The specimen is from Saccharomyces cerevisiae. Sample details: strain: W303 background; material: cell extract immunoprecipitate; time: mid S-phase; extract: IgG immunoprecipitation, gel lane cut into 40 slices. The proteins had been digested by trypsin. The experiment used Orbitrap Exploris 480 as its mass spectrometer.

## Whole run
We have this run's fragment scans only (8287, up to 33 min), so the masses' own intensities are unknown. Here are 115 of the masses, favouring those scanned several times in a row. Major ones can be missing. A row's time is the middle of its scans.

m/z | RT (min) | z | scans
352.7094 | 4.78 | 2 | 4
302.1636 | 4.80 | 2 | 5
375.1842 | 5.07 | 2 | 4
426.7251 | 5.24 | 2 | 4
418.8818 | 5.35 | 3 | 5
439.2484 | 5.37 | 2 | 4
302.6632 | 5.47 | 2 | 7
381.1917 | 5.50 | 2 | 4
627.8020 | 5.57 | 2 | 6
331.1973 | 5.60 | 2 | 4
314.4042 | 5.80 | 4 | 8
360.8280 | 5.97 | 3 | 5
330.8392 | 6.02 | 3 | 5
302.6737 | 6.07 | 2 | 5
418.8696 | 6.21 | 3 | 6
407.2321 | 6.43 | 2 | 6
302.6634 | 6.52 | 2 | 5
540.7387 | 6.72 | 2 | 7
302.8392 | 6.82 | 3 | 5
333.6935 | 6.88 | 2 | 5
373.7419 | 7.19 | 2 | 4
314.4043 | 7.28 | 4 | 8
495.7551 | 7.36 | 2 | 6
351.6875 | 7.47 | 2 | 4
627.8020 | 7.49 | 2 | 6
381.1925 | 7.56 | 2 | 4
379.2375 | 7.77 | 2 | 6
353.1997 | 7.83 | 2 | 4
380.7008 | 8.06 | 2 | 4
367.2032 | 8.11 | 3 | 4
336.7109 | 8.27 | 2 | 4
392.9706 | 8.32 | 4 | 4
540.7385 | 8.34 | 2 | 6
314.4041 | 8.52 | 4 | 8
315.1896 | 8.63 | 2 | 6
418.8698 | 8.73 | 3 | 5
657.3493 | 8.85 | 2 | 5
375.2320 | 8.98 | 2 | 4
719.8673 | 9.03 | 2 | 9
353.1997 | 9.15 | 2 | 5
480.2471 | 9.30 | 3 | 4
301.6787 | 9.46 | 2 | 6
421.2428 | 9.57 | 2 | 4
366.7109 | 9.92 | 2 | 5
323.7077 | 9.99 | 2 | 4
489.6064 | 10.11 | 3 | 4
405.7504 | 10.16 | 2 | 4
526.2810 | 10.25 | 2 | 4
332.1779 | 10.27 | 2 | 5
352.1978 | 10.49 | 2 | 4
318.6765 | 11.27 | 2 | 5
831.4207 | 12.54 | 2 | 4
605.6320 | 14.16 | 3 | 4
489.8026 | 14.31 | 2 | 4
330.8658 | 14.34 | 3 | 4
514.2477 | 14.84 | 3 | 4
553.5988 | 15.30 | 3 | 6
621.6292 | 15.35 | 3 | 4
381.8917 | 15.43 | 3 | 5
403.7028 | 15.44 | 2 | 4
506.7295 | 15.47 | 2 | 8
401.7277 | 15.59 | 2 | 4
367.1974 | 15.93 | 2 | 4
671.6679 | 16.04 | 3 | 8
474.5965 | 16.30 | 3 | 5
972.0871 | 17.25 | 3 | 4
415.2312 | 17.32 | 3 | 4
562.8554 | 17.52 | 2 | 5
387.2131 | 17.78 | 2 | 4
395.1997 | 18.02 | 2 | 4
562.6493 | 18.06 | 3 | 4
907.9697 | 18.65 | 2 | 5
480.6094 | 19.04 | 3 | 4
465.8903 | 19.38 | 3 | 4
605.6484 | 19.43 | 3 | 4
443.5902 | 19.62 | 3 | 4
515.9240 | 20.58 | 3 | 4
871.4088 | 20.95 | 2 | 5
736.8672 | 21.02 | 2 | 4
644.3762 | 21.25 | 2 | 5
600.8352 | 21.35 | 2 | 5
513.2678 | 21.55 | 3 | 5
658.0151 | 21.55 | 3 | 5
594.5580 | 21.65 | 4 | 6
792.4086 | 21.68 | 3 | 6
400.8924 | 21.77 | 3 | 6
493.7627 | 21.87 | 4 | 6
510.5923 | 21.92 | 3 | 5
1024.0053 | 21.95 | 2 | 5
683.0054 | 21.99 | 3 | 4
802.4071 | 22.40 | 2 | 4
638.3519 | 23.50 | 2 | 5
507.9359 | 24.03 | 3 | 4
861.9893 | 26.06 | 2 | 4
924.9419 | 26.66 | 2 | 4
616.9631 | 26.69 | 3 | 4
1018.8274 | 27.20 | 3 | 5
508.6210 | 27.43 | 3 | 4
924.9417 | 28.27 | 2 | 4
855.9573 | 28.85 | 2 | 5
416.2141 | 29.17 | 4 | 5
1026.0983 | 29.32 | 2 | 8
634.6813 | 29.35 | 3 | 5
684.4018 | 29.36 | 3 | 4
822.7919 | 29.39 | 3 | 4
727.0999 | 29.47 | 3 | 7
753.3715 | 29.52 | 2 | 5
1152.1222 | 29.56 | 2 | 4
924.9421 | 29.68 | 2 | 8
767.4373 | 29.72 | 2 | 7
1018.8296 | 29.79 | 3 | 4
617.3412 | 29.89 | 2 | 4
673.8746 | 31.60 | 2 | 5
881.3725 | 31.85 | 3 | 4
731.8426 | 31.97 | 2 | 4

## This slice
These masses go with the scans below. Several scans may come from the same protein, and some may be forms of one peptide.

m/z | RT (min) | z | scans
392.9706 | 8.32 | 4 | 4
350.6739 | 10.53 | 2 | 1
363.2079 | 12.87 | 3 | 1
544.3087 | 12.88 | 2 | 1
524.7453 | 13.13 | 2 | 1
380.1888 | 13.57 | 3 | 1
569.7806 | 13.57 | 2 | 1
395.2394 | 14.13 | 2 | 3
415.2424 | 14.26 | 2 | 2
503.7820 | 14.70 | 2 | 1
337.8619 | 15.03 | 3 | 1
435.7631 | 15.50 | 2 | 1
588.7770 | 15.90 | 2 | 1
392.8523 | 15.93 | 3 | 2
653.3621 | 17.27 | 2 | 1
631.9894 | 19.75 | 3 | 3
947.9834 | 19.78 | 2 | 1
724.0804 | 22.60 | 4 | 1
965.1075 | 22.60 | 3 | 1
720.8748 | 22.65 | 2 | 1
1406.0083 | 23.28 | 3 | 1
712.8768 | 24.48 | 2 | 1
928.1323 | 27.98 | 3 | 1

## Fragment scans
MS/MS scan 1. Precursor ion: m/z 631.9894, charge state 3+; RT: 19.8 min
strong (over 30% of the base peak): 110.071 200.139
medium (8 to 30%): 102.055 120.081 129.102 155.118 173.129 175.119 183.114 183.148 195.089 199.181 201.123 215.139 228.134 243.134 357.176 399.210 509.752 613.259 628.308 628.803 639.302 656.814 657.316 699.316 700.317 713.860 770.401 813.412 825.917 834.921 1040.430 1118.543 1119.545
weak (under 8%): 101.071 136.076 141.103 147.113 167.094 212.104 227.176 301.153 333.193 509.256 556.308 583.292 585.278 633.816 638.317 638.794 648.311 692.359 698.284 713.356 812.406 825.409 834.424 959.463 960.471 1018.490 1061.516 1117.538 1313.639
Match: NIELIGHGTFLNADHSR (confident, 99%)
Protein: Ribosome biogenesis protein TSR1 (TSR1, Q07381)
Interpreted peaks:
- imm(E), 102.055
- imm(H), 110.071
- imm(F), 120.081
- y1, 175.119
- a2, 200.139
- b2, 228.134
- b3, 357.176
- y3, 399.210
- y5, 585.278
- y6, 699.316
- y7, 812.406
- y15-NH3^2+, 825.409
- y8, 959.463
- y10, 1117.538

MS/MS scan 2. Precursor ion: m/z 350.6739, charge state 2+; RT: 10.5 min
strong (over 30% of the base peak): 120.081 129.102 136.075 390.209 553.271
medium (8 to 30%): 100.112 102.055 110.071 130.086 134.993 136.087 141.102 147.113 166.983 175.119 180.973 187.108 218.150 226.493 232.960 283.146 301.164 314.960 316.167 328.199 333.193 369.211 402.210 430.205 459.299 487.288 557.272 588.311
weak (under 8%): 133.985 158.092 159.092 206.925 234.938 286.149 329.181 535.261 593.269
Match: no peptide assigned

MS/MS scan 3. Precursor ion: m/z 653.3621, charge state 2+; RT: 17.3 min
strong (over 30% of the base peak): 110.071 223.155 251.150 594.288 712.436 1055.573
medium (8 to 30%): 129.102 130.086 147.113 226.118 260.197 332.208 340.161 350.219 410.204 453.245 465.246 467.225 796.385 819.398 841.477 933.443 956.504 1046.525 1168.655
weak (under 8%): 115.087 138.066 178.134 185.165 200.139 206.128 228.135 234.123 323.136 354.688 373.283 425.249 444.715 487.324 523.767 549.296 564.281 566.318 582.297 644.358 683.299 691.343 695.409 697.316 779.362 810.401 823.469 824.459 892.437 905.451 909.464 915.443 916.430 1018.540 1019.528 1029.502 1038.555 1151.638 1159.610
Match: HLVDEPQNLIK (confident, 99%)
Protein: Albumin (ALB, P02769, Bos taurus), a common contaminant
Interpreted peaks:
- imm(H), 110.071
- y1-H2O, 129.102
- y1-NH3, 130.086
- y1, 147.113
- int NL-CO, 200.139
- a2, 223.155
- int PQ, 226.118
- int NL, 228.135
- b2, 251.150
- y2, 260.197
- b3-H2O, 332.208
- int PQN, 340.161
- b3, 350.219
- y3, 373.283
- b7^2+, 410.204
- int PQNL, 453.245
- b4, 465.246
- b8^2+, 467.225
- y4, 487.324
- b9^2+, 523.767
- b5, 594.288
- p-H2O^2+, 644.358
- b6, 691.343
- y6-NH3, 695.409
- y6, 712.436
- b7, 819.398
- y7-H2O, 823.469
- y7, 841.477
- a8, 905.451
- b8, 933.443
- y8, 956.504
- b9-NH3, 1029.502
- y9-NH3, 1038.555
- b9, 1046.525
- y9, 1055.573
- y10-NH3, 1151.638
- b10, 1159.610
- y10, 1168.655

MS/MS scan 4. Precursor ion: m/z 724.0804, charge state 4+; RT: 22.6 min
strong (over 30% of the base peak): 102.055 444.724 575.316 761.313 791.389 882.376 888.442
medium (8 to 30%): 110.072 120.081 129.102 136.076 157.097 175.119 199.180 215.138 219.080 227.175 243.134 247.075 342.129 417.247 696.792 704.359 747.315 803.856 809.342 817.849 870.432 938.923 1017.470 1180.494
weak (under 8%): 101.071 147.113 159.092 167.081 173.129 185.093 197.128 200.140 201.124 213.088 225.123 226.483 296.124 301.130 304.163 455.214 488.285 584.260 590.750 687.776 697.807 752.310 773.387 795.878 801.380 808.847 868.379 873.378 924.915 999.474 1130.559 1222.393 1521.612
Match: DMEKEDREFPDEIELEPSESAIER (confident, 99%)
Protein: Ribosome biogenesis protein TSR1 (TSR1, Q07381)
Interpreted peaks:
- imm(E), 102.055
- imm(F), 120.081
- int PS-CO, 157.097
- int PS-H2O, 167.081
- y1, 175.119
- int PS, 185.093
- int PD, 213.088
- int EI-CO, 215.138
- a2, 219.080
- int EI-H2O, 225.123
- int EI, 243.134
- b2, 247.075
- y2, 304.163
- int PDE, 342.129
- y3, 417.247
- y8^2+, 444.724
- int PDEI, 455.214
- y4, 488.285
- y5, 575.316
- int PDEIE, 584.260
- b9^2+, 590.750
- b11^2+, 696.792
- y6, 704.359
- b12-H2O^2+, 752.310
- b12^2+, 761.313
- y7-H2O, 773.387
- y7, 791.389
- b13-H2O^2+, 808.847
- b13-NH3^2+, 809.342
- b13^2+, 817.849
- y8-H2O, 870.432
- b14-H2O^2+, 873.378
- b14^2+, 882.376
- y8, 888.442
- b15^2+, 938.923
- y9-H2O, 999.474
- y10, 1130.559
- b9, 1180.494
- b12, 1521.612

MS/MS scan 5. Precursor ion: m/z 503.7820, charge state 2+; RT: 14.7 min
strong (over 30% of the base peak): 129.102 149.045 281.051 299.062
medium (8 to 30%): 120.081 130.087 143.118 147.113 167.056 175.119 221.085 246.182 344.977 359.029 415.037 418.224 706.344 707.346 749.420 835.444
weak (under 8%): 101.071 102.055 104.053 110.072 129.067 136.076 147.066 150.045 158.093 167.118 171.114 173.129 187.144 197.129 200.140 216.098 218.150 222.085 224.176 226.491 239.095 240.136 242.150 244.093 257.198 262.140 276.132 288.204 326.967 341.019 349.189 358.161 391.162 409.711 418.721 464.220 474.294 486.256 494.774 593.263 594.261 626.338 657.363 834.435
Match: EKFQLDVK (tentative, 55%)
Protein: Ribosome biogenesis protein TSR1 (TSR1, Q07381), if the peptide is right
Interpreted peaks:
- imm(Q), 101.071
- a1, 102.055
- imm(F), 120.081
- y1-H2O, 129.102
- y1-NH3, 130.087
- y1, 147.113
- b2-H2O, 240.136
- y2, 246.182
- y4, 474.294
- p-H2O^2+, 494.774
- y6, 749.420

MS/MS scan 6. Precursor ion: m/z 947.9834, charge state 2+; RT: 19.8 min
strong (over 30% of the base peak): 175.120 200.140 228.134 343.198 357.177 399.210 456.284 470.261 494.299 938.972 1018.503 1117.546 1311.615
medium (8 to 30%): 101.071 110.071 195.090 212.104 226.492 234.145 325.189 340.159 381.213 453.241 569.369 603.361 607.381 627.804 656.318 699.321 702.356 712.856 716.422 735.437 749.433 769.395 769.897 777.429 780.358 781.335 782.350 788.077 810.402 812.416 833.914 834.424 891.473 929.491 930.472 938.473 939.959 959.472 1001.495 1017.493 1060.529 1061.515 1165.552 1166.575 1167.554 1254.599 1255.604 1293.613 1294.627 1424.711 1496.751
Match: NIELIGHGTFLNADHSR at M+1 (confident, 99%)
Protein: Ribosome biogenesis protein TSR1 (TSR1, Q07381)
Interpreted peaks:
- imm(H), 110.071
- y1, 175.120
- int GH, 195.090
- a2, 200.140
- b2, 228.134
- b3, 357.177
- y3, 399.210
- b4-NH3, 453.241
- b4, 470.261
- y11^2+, 627.804
- y12^2+, 656.318
- y6, 699.321
- y13^2+, 712.856
- a7, 749.433
- y14^2+, 769.395
- y14^2+ isotope, 769.897
- b7, 777.429
- y7, 812.416
- y15^2+, 833.914
- p-H2O^2+, 938.473
- p-NH3^2+, 938.972
- y8, 959.472
- y9, 1060.529
- y10, 1117.546
- y11, 1254.599
- y11 isotope, 1255.604
- y12-H2O, 1293.613
- y12-H2O isotope, 1294.627
- y12, 1311.615
- y13, 1424.711

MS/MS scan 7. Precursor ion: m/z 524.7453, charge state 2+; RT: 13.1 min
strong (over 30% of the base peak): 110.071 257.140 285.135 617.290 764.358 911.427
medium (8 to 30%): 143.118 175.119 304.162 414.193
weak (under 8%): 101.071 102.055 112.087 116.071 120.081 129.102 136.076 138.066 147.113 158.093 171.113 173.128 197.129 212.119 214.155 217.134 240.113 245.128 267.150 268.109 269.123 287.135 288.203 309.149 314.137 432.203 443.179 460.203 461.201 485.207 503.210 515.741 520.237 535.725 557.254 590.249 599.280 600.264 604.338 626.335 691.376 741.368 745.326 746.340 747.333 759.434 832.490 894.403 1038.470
Match: HFFPSEER (confident, 99%)
Protein: Ribosome biogenesis protein TSR1 (TSR1, Q07381)
Interpreted peaks:
- imm(E), 102.055
- imm(H), 110.071
- imm(R-NH3), 112.087
- imm(F), 120.081
- y1-NH3, 158.093
- y1, 175.119
- int FP-CO, 217.134
- int FP, 245.128
- a2, 257.140
- b2, 285.135
- y2-NH3, 287.135
- y2, 304.162
- y5^2+, 309.149
- int PSE, 314.137
- b3-H2O, 414.193
- b3, 432.203
- int PSEE, 443.179
- int FPSE, 461.201
- y4-NH3, 503.210
- p-H2O^2+, 515.741
- y4, 520.237
- y5-H2O, 599.280
- y5-NH3, 600.264
- y5, 617.290
- b6, 745.326
- y6-NH3, 747.333
- y6, 764.358
- y7-NH3, 894.403
- y7, 911.427

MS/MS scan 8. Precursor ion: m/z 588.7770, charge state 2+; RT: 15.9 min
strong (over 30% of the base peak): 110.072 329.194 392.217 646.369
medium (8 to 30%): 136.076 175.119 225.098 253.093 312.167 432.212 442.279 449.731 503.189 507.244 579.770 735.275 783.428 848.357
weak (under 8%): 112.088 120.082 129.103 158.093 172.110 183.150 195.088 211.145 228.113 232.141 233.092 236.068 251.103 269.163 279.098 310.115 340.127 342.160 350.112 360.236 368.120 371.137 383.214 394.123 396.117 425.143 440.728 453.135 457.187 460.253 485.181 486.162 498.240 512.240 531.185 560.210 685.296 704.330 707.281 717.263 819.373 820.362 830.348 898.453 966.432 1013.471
Match: YDDHGFLPGR (confident, 99%)
Protein: Ribosome biogenesis protein TSR1 (TSR1, Q07381)
Interpreted peaks:
- imm(H), 110.072
- imm(R-NH3), 112.088
- imm(F), 120.082
- imm(Y), 136.076
- y1-NH3, 158.093
- y1, 175.119
- int LP-CO, 183.150
- int HG, 195.088
- int LP, 211.145
- int DH-CO, 225.098
- y2, 232.141
- a2, 251.103
- int DH, 253.093
- b2, 279.098
- int DHG, 310.115
- y3-NH3, 312.167
- y3, 329.194
- int HGF, 342.160
- int DDH, 368.120
- y7^2+, 392.217
- b3, 394.123
- int DDHG, 425.143
- y8-H2O^2+, 440.728
- y4, 442.279
- y8^2+, 449.731
- int DHGF, 457.187
- y9-H2O^2+, 498.240
- a4, 503.189
- y9^2+, 507.244
- b4, 531.185
- p-H2O^2+, 579.770
- y6, 646.369
- a6, 707.281
- b6-H2O, 717.263
- b6, 735.275
- y7, 783.428
- a7, 820.362
- b7-H2O, 830.348
- b7, 848.357
- y8, 898.453

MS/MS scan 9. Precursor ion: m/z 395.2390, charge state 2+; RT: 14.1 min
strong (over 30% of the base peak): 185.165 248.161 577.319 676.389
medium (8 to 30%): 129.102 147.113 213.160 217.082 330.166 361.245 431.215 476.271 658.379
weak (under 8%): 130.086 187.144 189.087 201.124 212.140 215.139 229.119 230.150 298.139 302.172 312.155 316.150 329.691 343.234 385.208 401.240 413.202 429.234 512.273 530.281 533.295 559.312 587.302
Match: LVTDLTK (fairly confident, 95%)
Protein: Albumin (ALB, P02769, Bos taurus), a common contaminant
Interpreted peaks:
- y1-H2O, 129.102
- y1-NH3, 130.086
- y1, 147.113
- a2, 185.165
- int LT-CO, 187.144
- int TD-CO, 189.087
- int VT, 201.124
- b2, 213.160
- int LT, 215.139
- int TD, 217.082
- int DL, 229.119
- y2-H2O, 230.150
- y2, 248.161
- int VTD-H2O, 298.139
- int TDL-H2O, 312.155
- int VTD, 316.150
- y6-H2O^2+, 329.691
- int TDL, 330.166
- y3-H2O, 343.234
- y3, 361.245
- a4, 401.240
- b4, 429.234
- int TDLT, 431.215
- y4, 476.271
- y5-H2O, 559.312
- y5, 577.319
- y6-H2O, 658.379
- y6, 676.389

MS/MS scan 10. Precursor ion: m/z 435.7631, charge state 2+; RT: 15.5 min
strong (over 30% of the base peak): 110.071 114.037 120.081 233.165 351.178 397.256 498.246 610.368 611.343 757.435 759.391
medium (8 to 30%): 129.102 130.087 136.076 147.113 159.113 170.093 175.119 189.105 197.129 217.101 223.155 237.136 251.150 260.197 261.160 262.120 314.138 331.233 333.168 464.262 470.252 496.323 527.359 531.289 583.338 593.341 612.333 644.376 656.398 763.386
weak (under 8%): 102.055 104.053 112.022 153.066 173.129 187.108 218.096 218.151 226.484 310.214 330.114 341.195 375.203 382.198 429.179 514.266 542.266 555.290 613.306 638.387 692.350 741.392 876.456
Match: IFNVHIK (confident, 99%)
Protein: Ribosome biogenesis protein TSR1 (TSR1, Q07381)
Interpreted peaks:
- imm(H), 110.071
- imm(F), 120.081
- y1-H2O, 129.102
- y1-NH3, 130.087
- y1, 147.113
- int HI-CO, 223.155
- a2, 233.165
- int VH, 237.136
- int HI, 251.150
- y2, 260.197
- b2, 261.160
- int FN, 262.120
- int NVH, 351.178
- b3, 375.203
- y3, 397.256
- int NVHI, 464.262
- y4, 496.323
- int FNVH, 498.246
- y5-NH3, 593.341
- y5, 610.368
- y6, 757.435

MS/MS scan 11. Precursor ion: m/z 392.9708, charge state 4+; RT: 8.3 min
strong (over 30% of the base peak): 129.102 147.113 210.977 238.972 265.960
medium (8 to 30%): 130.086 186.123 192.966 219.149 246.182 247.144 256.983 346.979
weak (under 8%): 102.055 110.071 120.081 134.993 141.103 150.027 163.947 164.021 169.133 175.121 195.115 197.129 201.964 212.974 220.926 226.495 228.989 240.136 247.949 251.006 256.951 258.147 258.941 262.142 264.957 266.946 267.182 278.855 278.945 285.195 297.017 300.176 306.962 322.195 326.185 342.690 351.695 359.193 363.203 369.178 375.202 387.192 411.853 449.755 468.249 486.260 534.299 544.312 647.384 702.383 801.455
Match: GKVEKEPVGTGKPDK (confident, 99%)
Protein: Ribosome biogenesis protein TSR1 (TSR1, Q07381)
Interpreted peaks:
- imm(E), 102.055
- y1-H2O, 129.102
- y1-NH3, 130.086
- y1, 147.113
- b2, 186.123
- y2, 262.142
- b3-H2O, 267.182
- b3, 285.195
- y9^3+, 300.176
- y7-H2O^2+, 342.690
- y7^2+, 351.695
- y3, 359.193
- y9^2+, 449.755
- y5, 544.312
- y7, 702.383
- y8, 801.455

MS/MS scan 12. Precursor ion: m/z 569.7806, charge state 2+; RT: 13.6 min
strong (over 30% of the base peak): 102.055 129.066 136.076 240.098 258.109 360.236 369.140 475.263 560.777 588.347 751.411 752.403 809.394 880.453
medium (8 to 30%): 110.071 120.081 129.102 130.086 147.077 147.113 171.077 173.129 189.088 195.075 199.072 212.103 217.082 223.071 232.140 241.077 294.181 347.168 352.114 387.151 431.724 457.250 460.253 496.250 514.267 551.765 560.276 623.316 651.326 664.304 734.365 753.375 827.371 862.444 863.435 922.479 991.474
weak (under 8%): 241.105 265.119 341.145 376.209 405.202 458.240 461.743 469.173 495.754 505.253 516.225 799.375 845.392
Match: ESLGTHGYFK (confident, 99%)
Protein: Ribosome biogenesis protein TSR1 (TSR1, Q07381)
Interpreted peaks:
- a1, 102.055
- imm(H), 110.071
- imm(F), 120.081
- y1-H2O, 129.102
- y1-NH3, 130.086
- imm(Y), 136.076
- y1, 147.113
- a2, 189.088
- b2-H2O, 199.072
- b2, 217.082
- y2, 294.181
- y7^2+, 405.202
- y3, 457.250
- y8^2+, 461.743
- y9-H2O^2+, 496.250
- y4, 514.267
- p-H2O^2+, 560.777
- y5, 651.326
- b7-H2O, 664.304
- y6-H2O, 734.365
- y7, 809.394
- b8-H2O, 827.371
- y8, 922.479

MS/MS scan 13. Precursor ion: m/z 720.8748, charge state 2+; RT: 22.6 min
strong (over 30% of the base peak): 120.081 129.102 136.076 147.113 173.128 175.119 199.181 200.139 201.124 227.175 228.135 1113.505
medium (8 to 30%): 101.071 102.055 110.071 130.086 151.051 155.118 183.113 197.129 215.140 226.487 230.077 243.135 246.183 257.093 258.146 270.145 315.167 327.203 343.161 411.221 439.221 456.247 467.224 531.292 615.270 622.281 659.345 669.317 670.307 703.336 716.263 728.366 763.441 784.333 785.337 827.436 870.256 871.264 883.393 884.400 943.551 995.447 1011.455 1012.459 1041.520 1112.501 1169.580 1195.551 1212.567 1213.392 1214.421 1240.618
Match: LSAQDVVAM[Oxidation]SLYK (confident, 99%)
Protein: Ribosome biogenesis protein TSR1 (TSR1, Q07381)
Interpreted peaks:
- imm(Q), 101.071
- y1-H2O, 129.102
- y1-NH3, 130.086
- imm(Y), 136.076
- y1, 147.113
- a2, 173.128
- b2-H2O, 183.113
- b2, 201.124
- int QDV, 343.161
- y6, 728.366
- y7, 827.436
- y9, 1041.520
- y10, 1169.580
- y11, 1240.618

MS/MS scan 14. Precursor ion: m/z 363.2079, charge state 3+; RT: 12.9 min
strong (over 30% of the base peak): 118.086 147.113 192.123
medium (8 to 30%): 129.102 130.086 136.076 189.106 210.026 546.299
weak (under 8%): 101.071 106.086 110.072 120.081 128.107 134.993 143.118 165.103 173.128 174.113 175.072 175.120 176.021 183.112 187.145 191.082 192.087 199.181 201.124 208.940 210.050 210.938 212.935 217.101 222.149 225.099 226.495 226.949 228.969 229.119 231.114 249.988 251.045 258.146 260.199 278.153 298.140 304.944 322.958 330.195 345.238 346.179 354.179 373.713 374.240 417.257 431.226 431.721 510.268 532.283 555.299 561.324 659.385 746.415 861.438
Match: ILDSIENRK (confident, 99%)
Protein: Ribosome biogenesis protein TSR1 (TSR1, Q07381)
Interpreted peaks:
- y1-H2O, 129.102
- y1-NH3, 130.086
- y1, 147.113
- a2, 199.181
- y5^2+, 330.195
- y6^2+, 373.713
- y3, 417.257
- y7^2+, 431.226
- y4, 546.299
- y5, 659.385
- y6, 746.415
- y7, 861.438

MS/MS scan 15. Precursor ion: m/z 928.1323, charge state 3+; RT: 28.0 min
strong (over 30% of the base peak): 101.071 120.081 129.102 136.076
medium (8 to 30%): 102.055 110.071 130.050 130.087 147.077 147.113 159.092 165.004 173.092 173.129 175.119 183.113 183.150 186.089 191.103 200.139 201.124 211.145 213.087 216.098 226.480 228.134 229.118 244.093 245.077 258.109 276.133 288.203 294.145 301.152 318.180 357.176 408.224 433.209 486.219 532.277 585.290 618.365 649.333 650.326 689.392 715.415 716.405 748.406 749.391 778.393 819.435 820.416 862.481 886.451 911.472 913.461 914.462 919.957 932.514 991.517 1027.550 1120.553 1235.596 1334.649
Match: VADFVVFGLSGVQEVDEEFGEQIIR (fairly confident, 90%)
Protein: Ribosome biogenesis protein TSR1 (TSR1, Q07381)
Interpreted peaks:
- imm(Q), 101.071
- imm(E), 102.055
- imm(F), 120.081
- y1, 175.119
- y2, 288.203
- int FGL, 318.180
- int VQE, 357.176
- b4, 433.209
- b5, 532.277
- y6, 715.415
- y7, 862.481
- y8, 991.517
- y9, 1120.553
- y10, 1235.596
- y11, 1334.649

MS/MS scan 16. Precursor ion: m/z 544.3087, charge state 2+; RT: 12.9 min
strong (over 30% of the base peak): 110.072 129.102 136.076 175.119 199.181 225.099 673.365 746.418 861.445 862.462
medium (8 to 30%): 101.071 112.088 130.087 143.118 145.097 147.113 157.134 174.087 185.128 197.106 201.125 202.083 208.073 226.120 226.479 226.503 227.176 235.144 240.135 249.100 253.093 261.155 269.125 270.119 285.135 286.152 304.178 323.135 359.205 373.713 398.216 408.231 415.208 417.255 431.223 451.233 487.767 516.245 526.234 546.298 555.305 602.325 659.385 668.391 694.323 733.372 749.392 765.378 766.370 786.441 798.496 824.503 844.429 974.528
The same neutral mass as scan 14, at another charge and at about the same time. Shared peaks include that scan's y1, y3, y4, y5, y6, y6^2+, y7 and y7^2+.
Match: ILDSIENRK (confident, 99%)
Protein: Ribosome biogenesis protein TSR1 (TSR1, Q07381)
Interpreted peaks:
- imm(R-NH3), 112.088
- y1-H2O, 129.102
- y1-NH3, 130.087
- y1, 147.113
- a2, 199.181
- b2, 227.176
- y6^2+, 373.713
- y3, 417.255
- y7^2+, 431.223
- y8^2+, 487.767
- y4, 546.298
- y5, 659.385
- y6, 746.418
- y7, 861.445
- y8, 974.528

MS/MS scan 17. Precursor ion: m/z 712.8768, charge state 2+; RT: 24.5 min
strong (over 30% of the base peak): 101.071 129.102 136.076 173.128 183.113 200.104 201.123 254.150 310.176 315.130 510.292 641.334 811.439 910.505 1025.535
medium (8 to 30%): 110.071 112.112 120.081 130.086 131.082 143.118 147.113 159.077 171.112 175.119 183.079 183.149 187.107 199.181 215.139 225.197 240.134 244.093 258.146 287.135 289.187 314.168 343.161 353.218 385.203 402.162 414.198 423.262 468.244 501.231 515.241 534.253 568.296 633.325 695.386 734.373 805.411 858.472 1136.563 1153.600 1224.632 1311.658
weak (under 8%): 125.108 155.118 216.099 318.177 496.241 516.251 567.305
Compared with scan 13, this peptide measures about 16.00 Da lighter. The peaks in common include that scan's b2 and y1. Moved by the same mass: scan 13's y7 to 811.439, y9 to 1025.535, y10 to 1153.600, y11 to 1224.632.
Match: LSAQDVVAMSLYK (confident, 99%)
Protein: Ribosome biogenesis protein TSR1 (TSR1, Q07381)
Interpreted peaks:
- imm(Q), 101.071
- y1-H2O, 129.102
- y1-NH3, 130.086
- int SA-CO, 131.082
- imm(Y), 136.076
- int VA-CO, 143.118
- y1, 147.113
- int SA, 159.077
- int VA, 171.112
- a2, 173.128
- b2-H2O, 183.113
- int AQ, 200.104
- b2, 201.123
- int QD-CO, 216.099
- int QD, 244.093
- b3-H2O, 254.150
- int SAQ, 287.135
- y2, 310.176
- int AQD, 315.130
- int QDV, 343.161
- int SAQD, 402.162
- int AQDV, 414.198
- y3, 423.262
- y4, 510.292
- b5, 515.241
- y10-H2O^2+, 568.296
- y5, 641.334
- y7, 811.439
- y8, 910.505
- y9, 1025.535
- y10-NH3, 1136.563
- y10, 1153.600
- y11, 1224.632
- y12, 1311.658

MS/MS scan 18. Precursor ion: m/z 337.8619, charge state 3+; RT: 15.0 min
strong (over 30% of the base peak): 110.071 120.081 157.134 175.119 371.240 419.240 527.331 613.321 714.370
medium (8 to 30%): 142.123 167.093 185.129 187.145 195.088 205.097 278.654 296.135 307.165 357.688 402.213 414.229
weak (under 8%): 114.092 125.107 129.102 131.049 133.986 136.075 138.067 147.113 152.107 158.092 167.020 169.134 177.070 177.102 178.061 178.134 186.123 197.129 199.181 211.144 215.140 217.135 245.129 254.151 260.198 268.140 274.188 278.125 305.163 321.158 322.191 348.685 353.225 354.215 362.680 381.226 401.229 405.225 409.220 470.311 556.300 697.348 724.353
Match: AILTGHPFR (confident, 99%)
Protein: Ribosome biogenesis protein TSR1 (TSR1, Q07381)
Interpreted peaks:
- imm(H), 110.071
- imm(F), 120.081
- a2, 157.134
- y1-NH3, 158.092
- int GH-CO, 167.093
- y1, 175.119
- b2, 185.129
- int LT-CO, 187.145
- int GH, 195.088
- int LT-H2O, 197.129
- int LT, 215.140
- int PF-CO, 217.135
- int PF, 245.129
- int TGH-H2O, 278.125
- y4^2+, 278.654
- int TGH, 296.135
- y2-NH3, 305.163
- y5^2+, 307.165
- y2, 322.191
- y6-H2O^2+, 348.685
- y6^2+, 357.688
- y3-H2O, 401.229
- y3-NH3, 402.213
- y7-H2O^2+, 405.225
- int LTGH, 409.220
- y7^2+, 414.229
- y3, 419.240
- y4, 556.300
- y5, 613.321
- y6-NH3, 697.348
- y6, 714.370

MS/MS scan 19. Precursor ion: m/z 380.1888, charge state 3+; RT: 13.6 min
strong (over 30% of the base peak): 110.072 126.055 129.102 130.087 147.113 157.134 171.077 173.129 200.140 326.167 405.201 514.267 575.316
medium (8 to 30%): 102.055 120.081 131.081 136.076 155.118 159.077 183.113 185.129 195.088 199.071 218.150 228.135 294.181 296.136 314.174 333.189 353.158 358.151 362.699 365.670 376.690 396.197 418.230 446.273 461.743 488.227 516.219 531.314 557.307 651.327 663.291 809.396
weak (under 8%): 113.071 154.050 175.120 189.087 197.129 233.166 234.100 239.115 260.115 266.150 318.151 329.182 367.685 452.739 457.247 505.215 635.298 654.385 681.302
Same neutral mass as scan 12, in a different charge state and at about the same time. Shared peaks include that scan's y1, y2, y3, y4, y5, y7, y7^2+ and y8^2+.
Match: ESLGTHGYFK (confident, 99%)
Protein: Ribosome biogenesis protein TSR1 (TSR1, Q07381)
Interpreted peaks:
- a1, 102.055
- imm(H), 110.072
- imm(F), 120.081
- y1-H2O, 129.102
- y1-NH3, 130.087
- int GT-CO, 131.081
- imm(Y), 136.076
- y1, 147.113
- int GT, 159.077
- a2, 189.087
- int HG, 195.088
- b2-H2O, 199.071
- int TH, 239.115
- y2, 294.181
- int GTH, 296.136
- y5^2+, 326.167
- int GTHG, 353.158
- int HGY, 358.151
- y6-H2O^2+, 367.685
- y6^2+, 376.690
- y7-H2O^2+, 396.197
- y7^2+, 405.201
- y8-H2O^2+, 452.739
- y3, 457.247
- y8^2+, 461.743
- y4, 514.267
- y5, 651.327
- y7, 809.396
Likely also present: AIELGTR/2 at m/z 380.22, with y1 175.120, b2 185.129, b3 314.174, y3 333.189, y4 446.273, y5 575.316

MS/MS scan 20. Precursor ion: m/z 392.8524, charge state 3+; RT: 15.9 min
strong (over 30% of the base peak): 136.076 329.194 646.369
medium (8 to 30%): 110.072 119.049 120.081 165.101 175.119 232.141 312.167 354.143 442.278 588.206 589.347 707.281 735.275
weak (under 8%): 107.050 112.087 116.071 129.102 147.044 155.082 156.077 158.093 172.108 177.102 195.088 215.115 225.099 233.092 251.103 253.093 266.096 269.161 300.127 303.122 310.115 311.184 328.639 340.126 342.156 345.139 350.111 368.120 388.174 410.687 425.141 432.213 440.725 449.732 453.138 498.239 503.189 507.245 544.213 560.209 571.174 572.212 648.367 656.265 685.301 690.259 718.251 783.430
Same neutral mass as scan 8, at another charge and at about the same time. The peaks in common include that scan's y1, y2, y3, y4, y6, y7, y8^2+ and y9^2+.
Match: YDDHGFLPGR (confident, 99%)
Protein: Ribosome biogenesis protein TSR1 (TSR1, Q07381)
Interpreted peaks:
- imm(H), 110.072
- imm(R-NH3), 112.087
- imm(F), 120.081
- imm(Y), 136.076
- int PG, 155.082
- y1-NH3, 158.093
- y3^2+, 165.101
- y1, 175.119
- int HG, 195.088
- y2-NH3, 215.115
- int DH-CO, 225.099
- y2, 232.141
- a2, 251.103
- int DH, 253.093
- b4^2+, 266.096
- int DHG, 310.115
- y3-H2O, 311.184
- y3-NH3, 312.167
- y3, 329.194
- int HGF, 342.156
- int DDH, 368.120
- int DDHG, 425.141
- y8-H2O^2+, 440.725
- y4, 442.278
- y8^2+, 449.732
- y9-H2O^2+, 498.239
- y9^2+, 507.245
- a5, 560.209
- b5, 588.206
- y5, 589.347
- y6, 646.369
- a6, 707.281
- b6, 735.275
- y7, 783.430

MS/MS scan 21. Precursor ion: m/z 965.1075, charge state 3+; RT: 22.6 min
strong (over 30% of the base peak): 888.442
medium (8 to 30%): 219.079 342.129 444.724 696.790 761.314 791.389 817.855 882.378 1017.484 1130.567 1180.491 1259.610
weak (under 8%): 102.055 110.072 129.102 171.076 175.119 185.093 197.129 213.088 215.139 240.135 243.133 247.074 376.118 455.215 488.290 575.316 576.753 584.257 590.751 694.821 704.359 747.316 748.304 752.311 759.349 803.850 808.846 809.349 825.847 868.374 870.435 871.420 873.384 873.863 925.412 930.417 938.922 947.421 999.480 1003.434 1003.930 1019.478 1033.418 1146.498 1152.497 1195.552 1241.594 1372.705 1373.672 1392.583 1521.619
The same neutral mass as scan 4, at another charge and at about the same time. Recurring here: scan 4's y1, y4, y5, y6, y7, y8, y8^2+ and y10.
Match: DMEKEDREFPDEIELEPSESAIER (confident, 99%)
Protein: Ribosome biogenesis protein TSR1 (TSR1, Q07381)
Interpreted peaks:
- imm(E), 102.055
- y1, 175.119
- int PS, 185.093
- int PD, 213.088
- int EI-CO, 215.139
- a2, 219.079
- int EI, 243.133
- b2, 247.074
- int PDE, 342.129
- b3, 376.118
- y8^2+, 444.724
- int PDEI, 455.215
- y4, 488.290
- y5, 575.316
- int PDEIE, 584.257
- b9^2+, 590.751
- b11^2+, 696.790
- y6, 704.359
- b12-H2O^2+, 752.311
- b12^2+, 761.314
- y7, 791.389
- b13-H2O^2+, 808.846
- b13-NH3^2+, 809.349
- b13^2+, 817.855
- y8-H2O, 870.435
- y8-NH3, 871.420
- b14-NH3^2+, 873.863
- b14^2+, 882.378
- y8, 888.442
- b15^2+, 938.922
- y9-H2O, 999.480
- b16^2+, 1003.434
- b16^2+ isotope, 1003.930
- y9, 1017.484
- b8, 1033.418
- y10, 1130.567
- a9, 1152.497
- b9, 1180.491
- y20^2+, 1195.552
- y11-H2O, 1241.594
- y11, 1259.610
- y12, 1372.705
- b11, 1392.583
- b12, 1521.619

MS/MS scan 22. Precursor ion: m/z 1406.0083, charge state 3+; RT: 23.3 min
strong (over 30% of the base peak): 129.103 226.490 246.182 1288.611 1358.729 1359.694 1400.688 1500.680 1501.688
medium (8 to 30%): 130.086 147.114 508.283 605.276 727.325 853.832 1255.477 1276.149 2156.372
Match: unassigned

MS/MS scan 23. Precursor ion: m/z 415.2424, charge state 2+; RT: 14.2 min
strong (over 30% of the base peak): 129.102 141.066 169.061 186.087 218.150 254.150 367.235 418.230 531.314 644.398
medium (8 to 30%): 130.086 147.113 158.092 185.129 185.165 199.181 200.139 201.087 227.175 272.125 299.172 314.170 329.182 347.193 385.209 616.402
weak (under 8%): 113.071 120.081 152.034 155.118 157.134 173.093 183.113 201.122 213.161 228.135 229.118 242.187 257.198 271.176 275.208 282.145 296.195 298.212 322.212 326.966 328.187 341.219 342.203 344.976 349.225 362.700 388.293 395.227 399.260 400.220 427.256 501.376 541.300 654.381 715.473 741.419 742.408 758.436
Match: no confident match

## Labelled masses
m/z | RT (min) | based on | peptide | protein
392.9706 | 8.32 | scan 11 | GKVEKEPVGTGKPDK | TSR1
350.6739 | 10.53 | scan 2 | unknown | -
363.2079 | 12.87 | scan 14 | ILDSIENRK | TSR1
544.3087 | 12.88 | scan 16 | ILDSIENRK | TSR1
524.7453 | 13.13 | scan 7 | HFFPSEER | TSR1
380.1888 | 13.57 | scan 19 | ESLGTHGYFK | TSR1
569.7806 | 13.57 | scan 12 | ESLGTHGYFK | TSR1
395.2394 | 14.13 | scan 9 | LVTDLTK | ALB of Bos taurus, a contaminant
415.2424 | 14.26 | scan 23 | unknown | -
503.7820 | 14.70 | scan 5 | EKFQLDVK (uncertain) | TSR1, if the peptide is right
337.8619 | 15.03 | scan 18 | AILTGHPFR | TSR1
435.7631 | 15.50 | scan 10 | IFNVHIK | TSR1
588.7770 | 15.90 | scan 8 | YDDHGFLPGR | TSR1
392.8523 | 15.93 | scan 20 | YDDHGFLPGR | TSR1
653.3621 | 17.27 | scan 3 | HLVDEPQNLIK | ALB of Bos taurus, a contaminant
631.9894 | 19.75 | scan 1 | NIELIGHGTFLNADHSR | TSR1
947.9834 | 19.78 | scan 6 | NIELIGHGTFLNADHSR at M+1 | TSR1
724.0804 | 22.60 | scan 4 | DMEKEDREFPDEIELEPSESAIER | TSR1
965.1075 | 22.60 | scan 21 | DMEKEDREFPDEIELEPSESAIER | TSR1
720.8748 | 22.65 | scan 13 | LSAQDVVAM[Oxidation]SLYK | TSR1
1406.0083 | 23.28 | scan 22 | unknown | -
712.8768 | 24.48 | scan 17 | LSAQDVVAMSLYK | TSR1
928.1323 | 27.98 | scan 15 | VADFVVFGLSGVQEVDEEFGEQIIR | TSR1

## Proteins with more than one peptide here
- Scans 1, 4, 6, 7, 8, 10, 11, 12, 13, 14, 15, 16, 17, 18, 19, 20 and 21: 11 peptides of Ribosome biogenesis protein TSR1 (TSR1, Q07381). These scans cover residues 33-47, 66-74, 123-129, 154-178, 218-225, 374-383, 474-497, 679-695, 701-709, 747-756 and 763-775 of its 788 residues. Scan 5 may belong here too.
- Scans 3 and 9: 2 peptides of Albumin (ALB, P02769, Bos taurus), a common contaminant. These scans cover residues 257-263 and 402-412 of its 607 residues.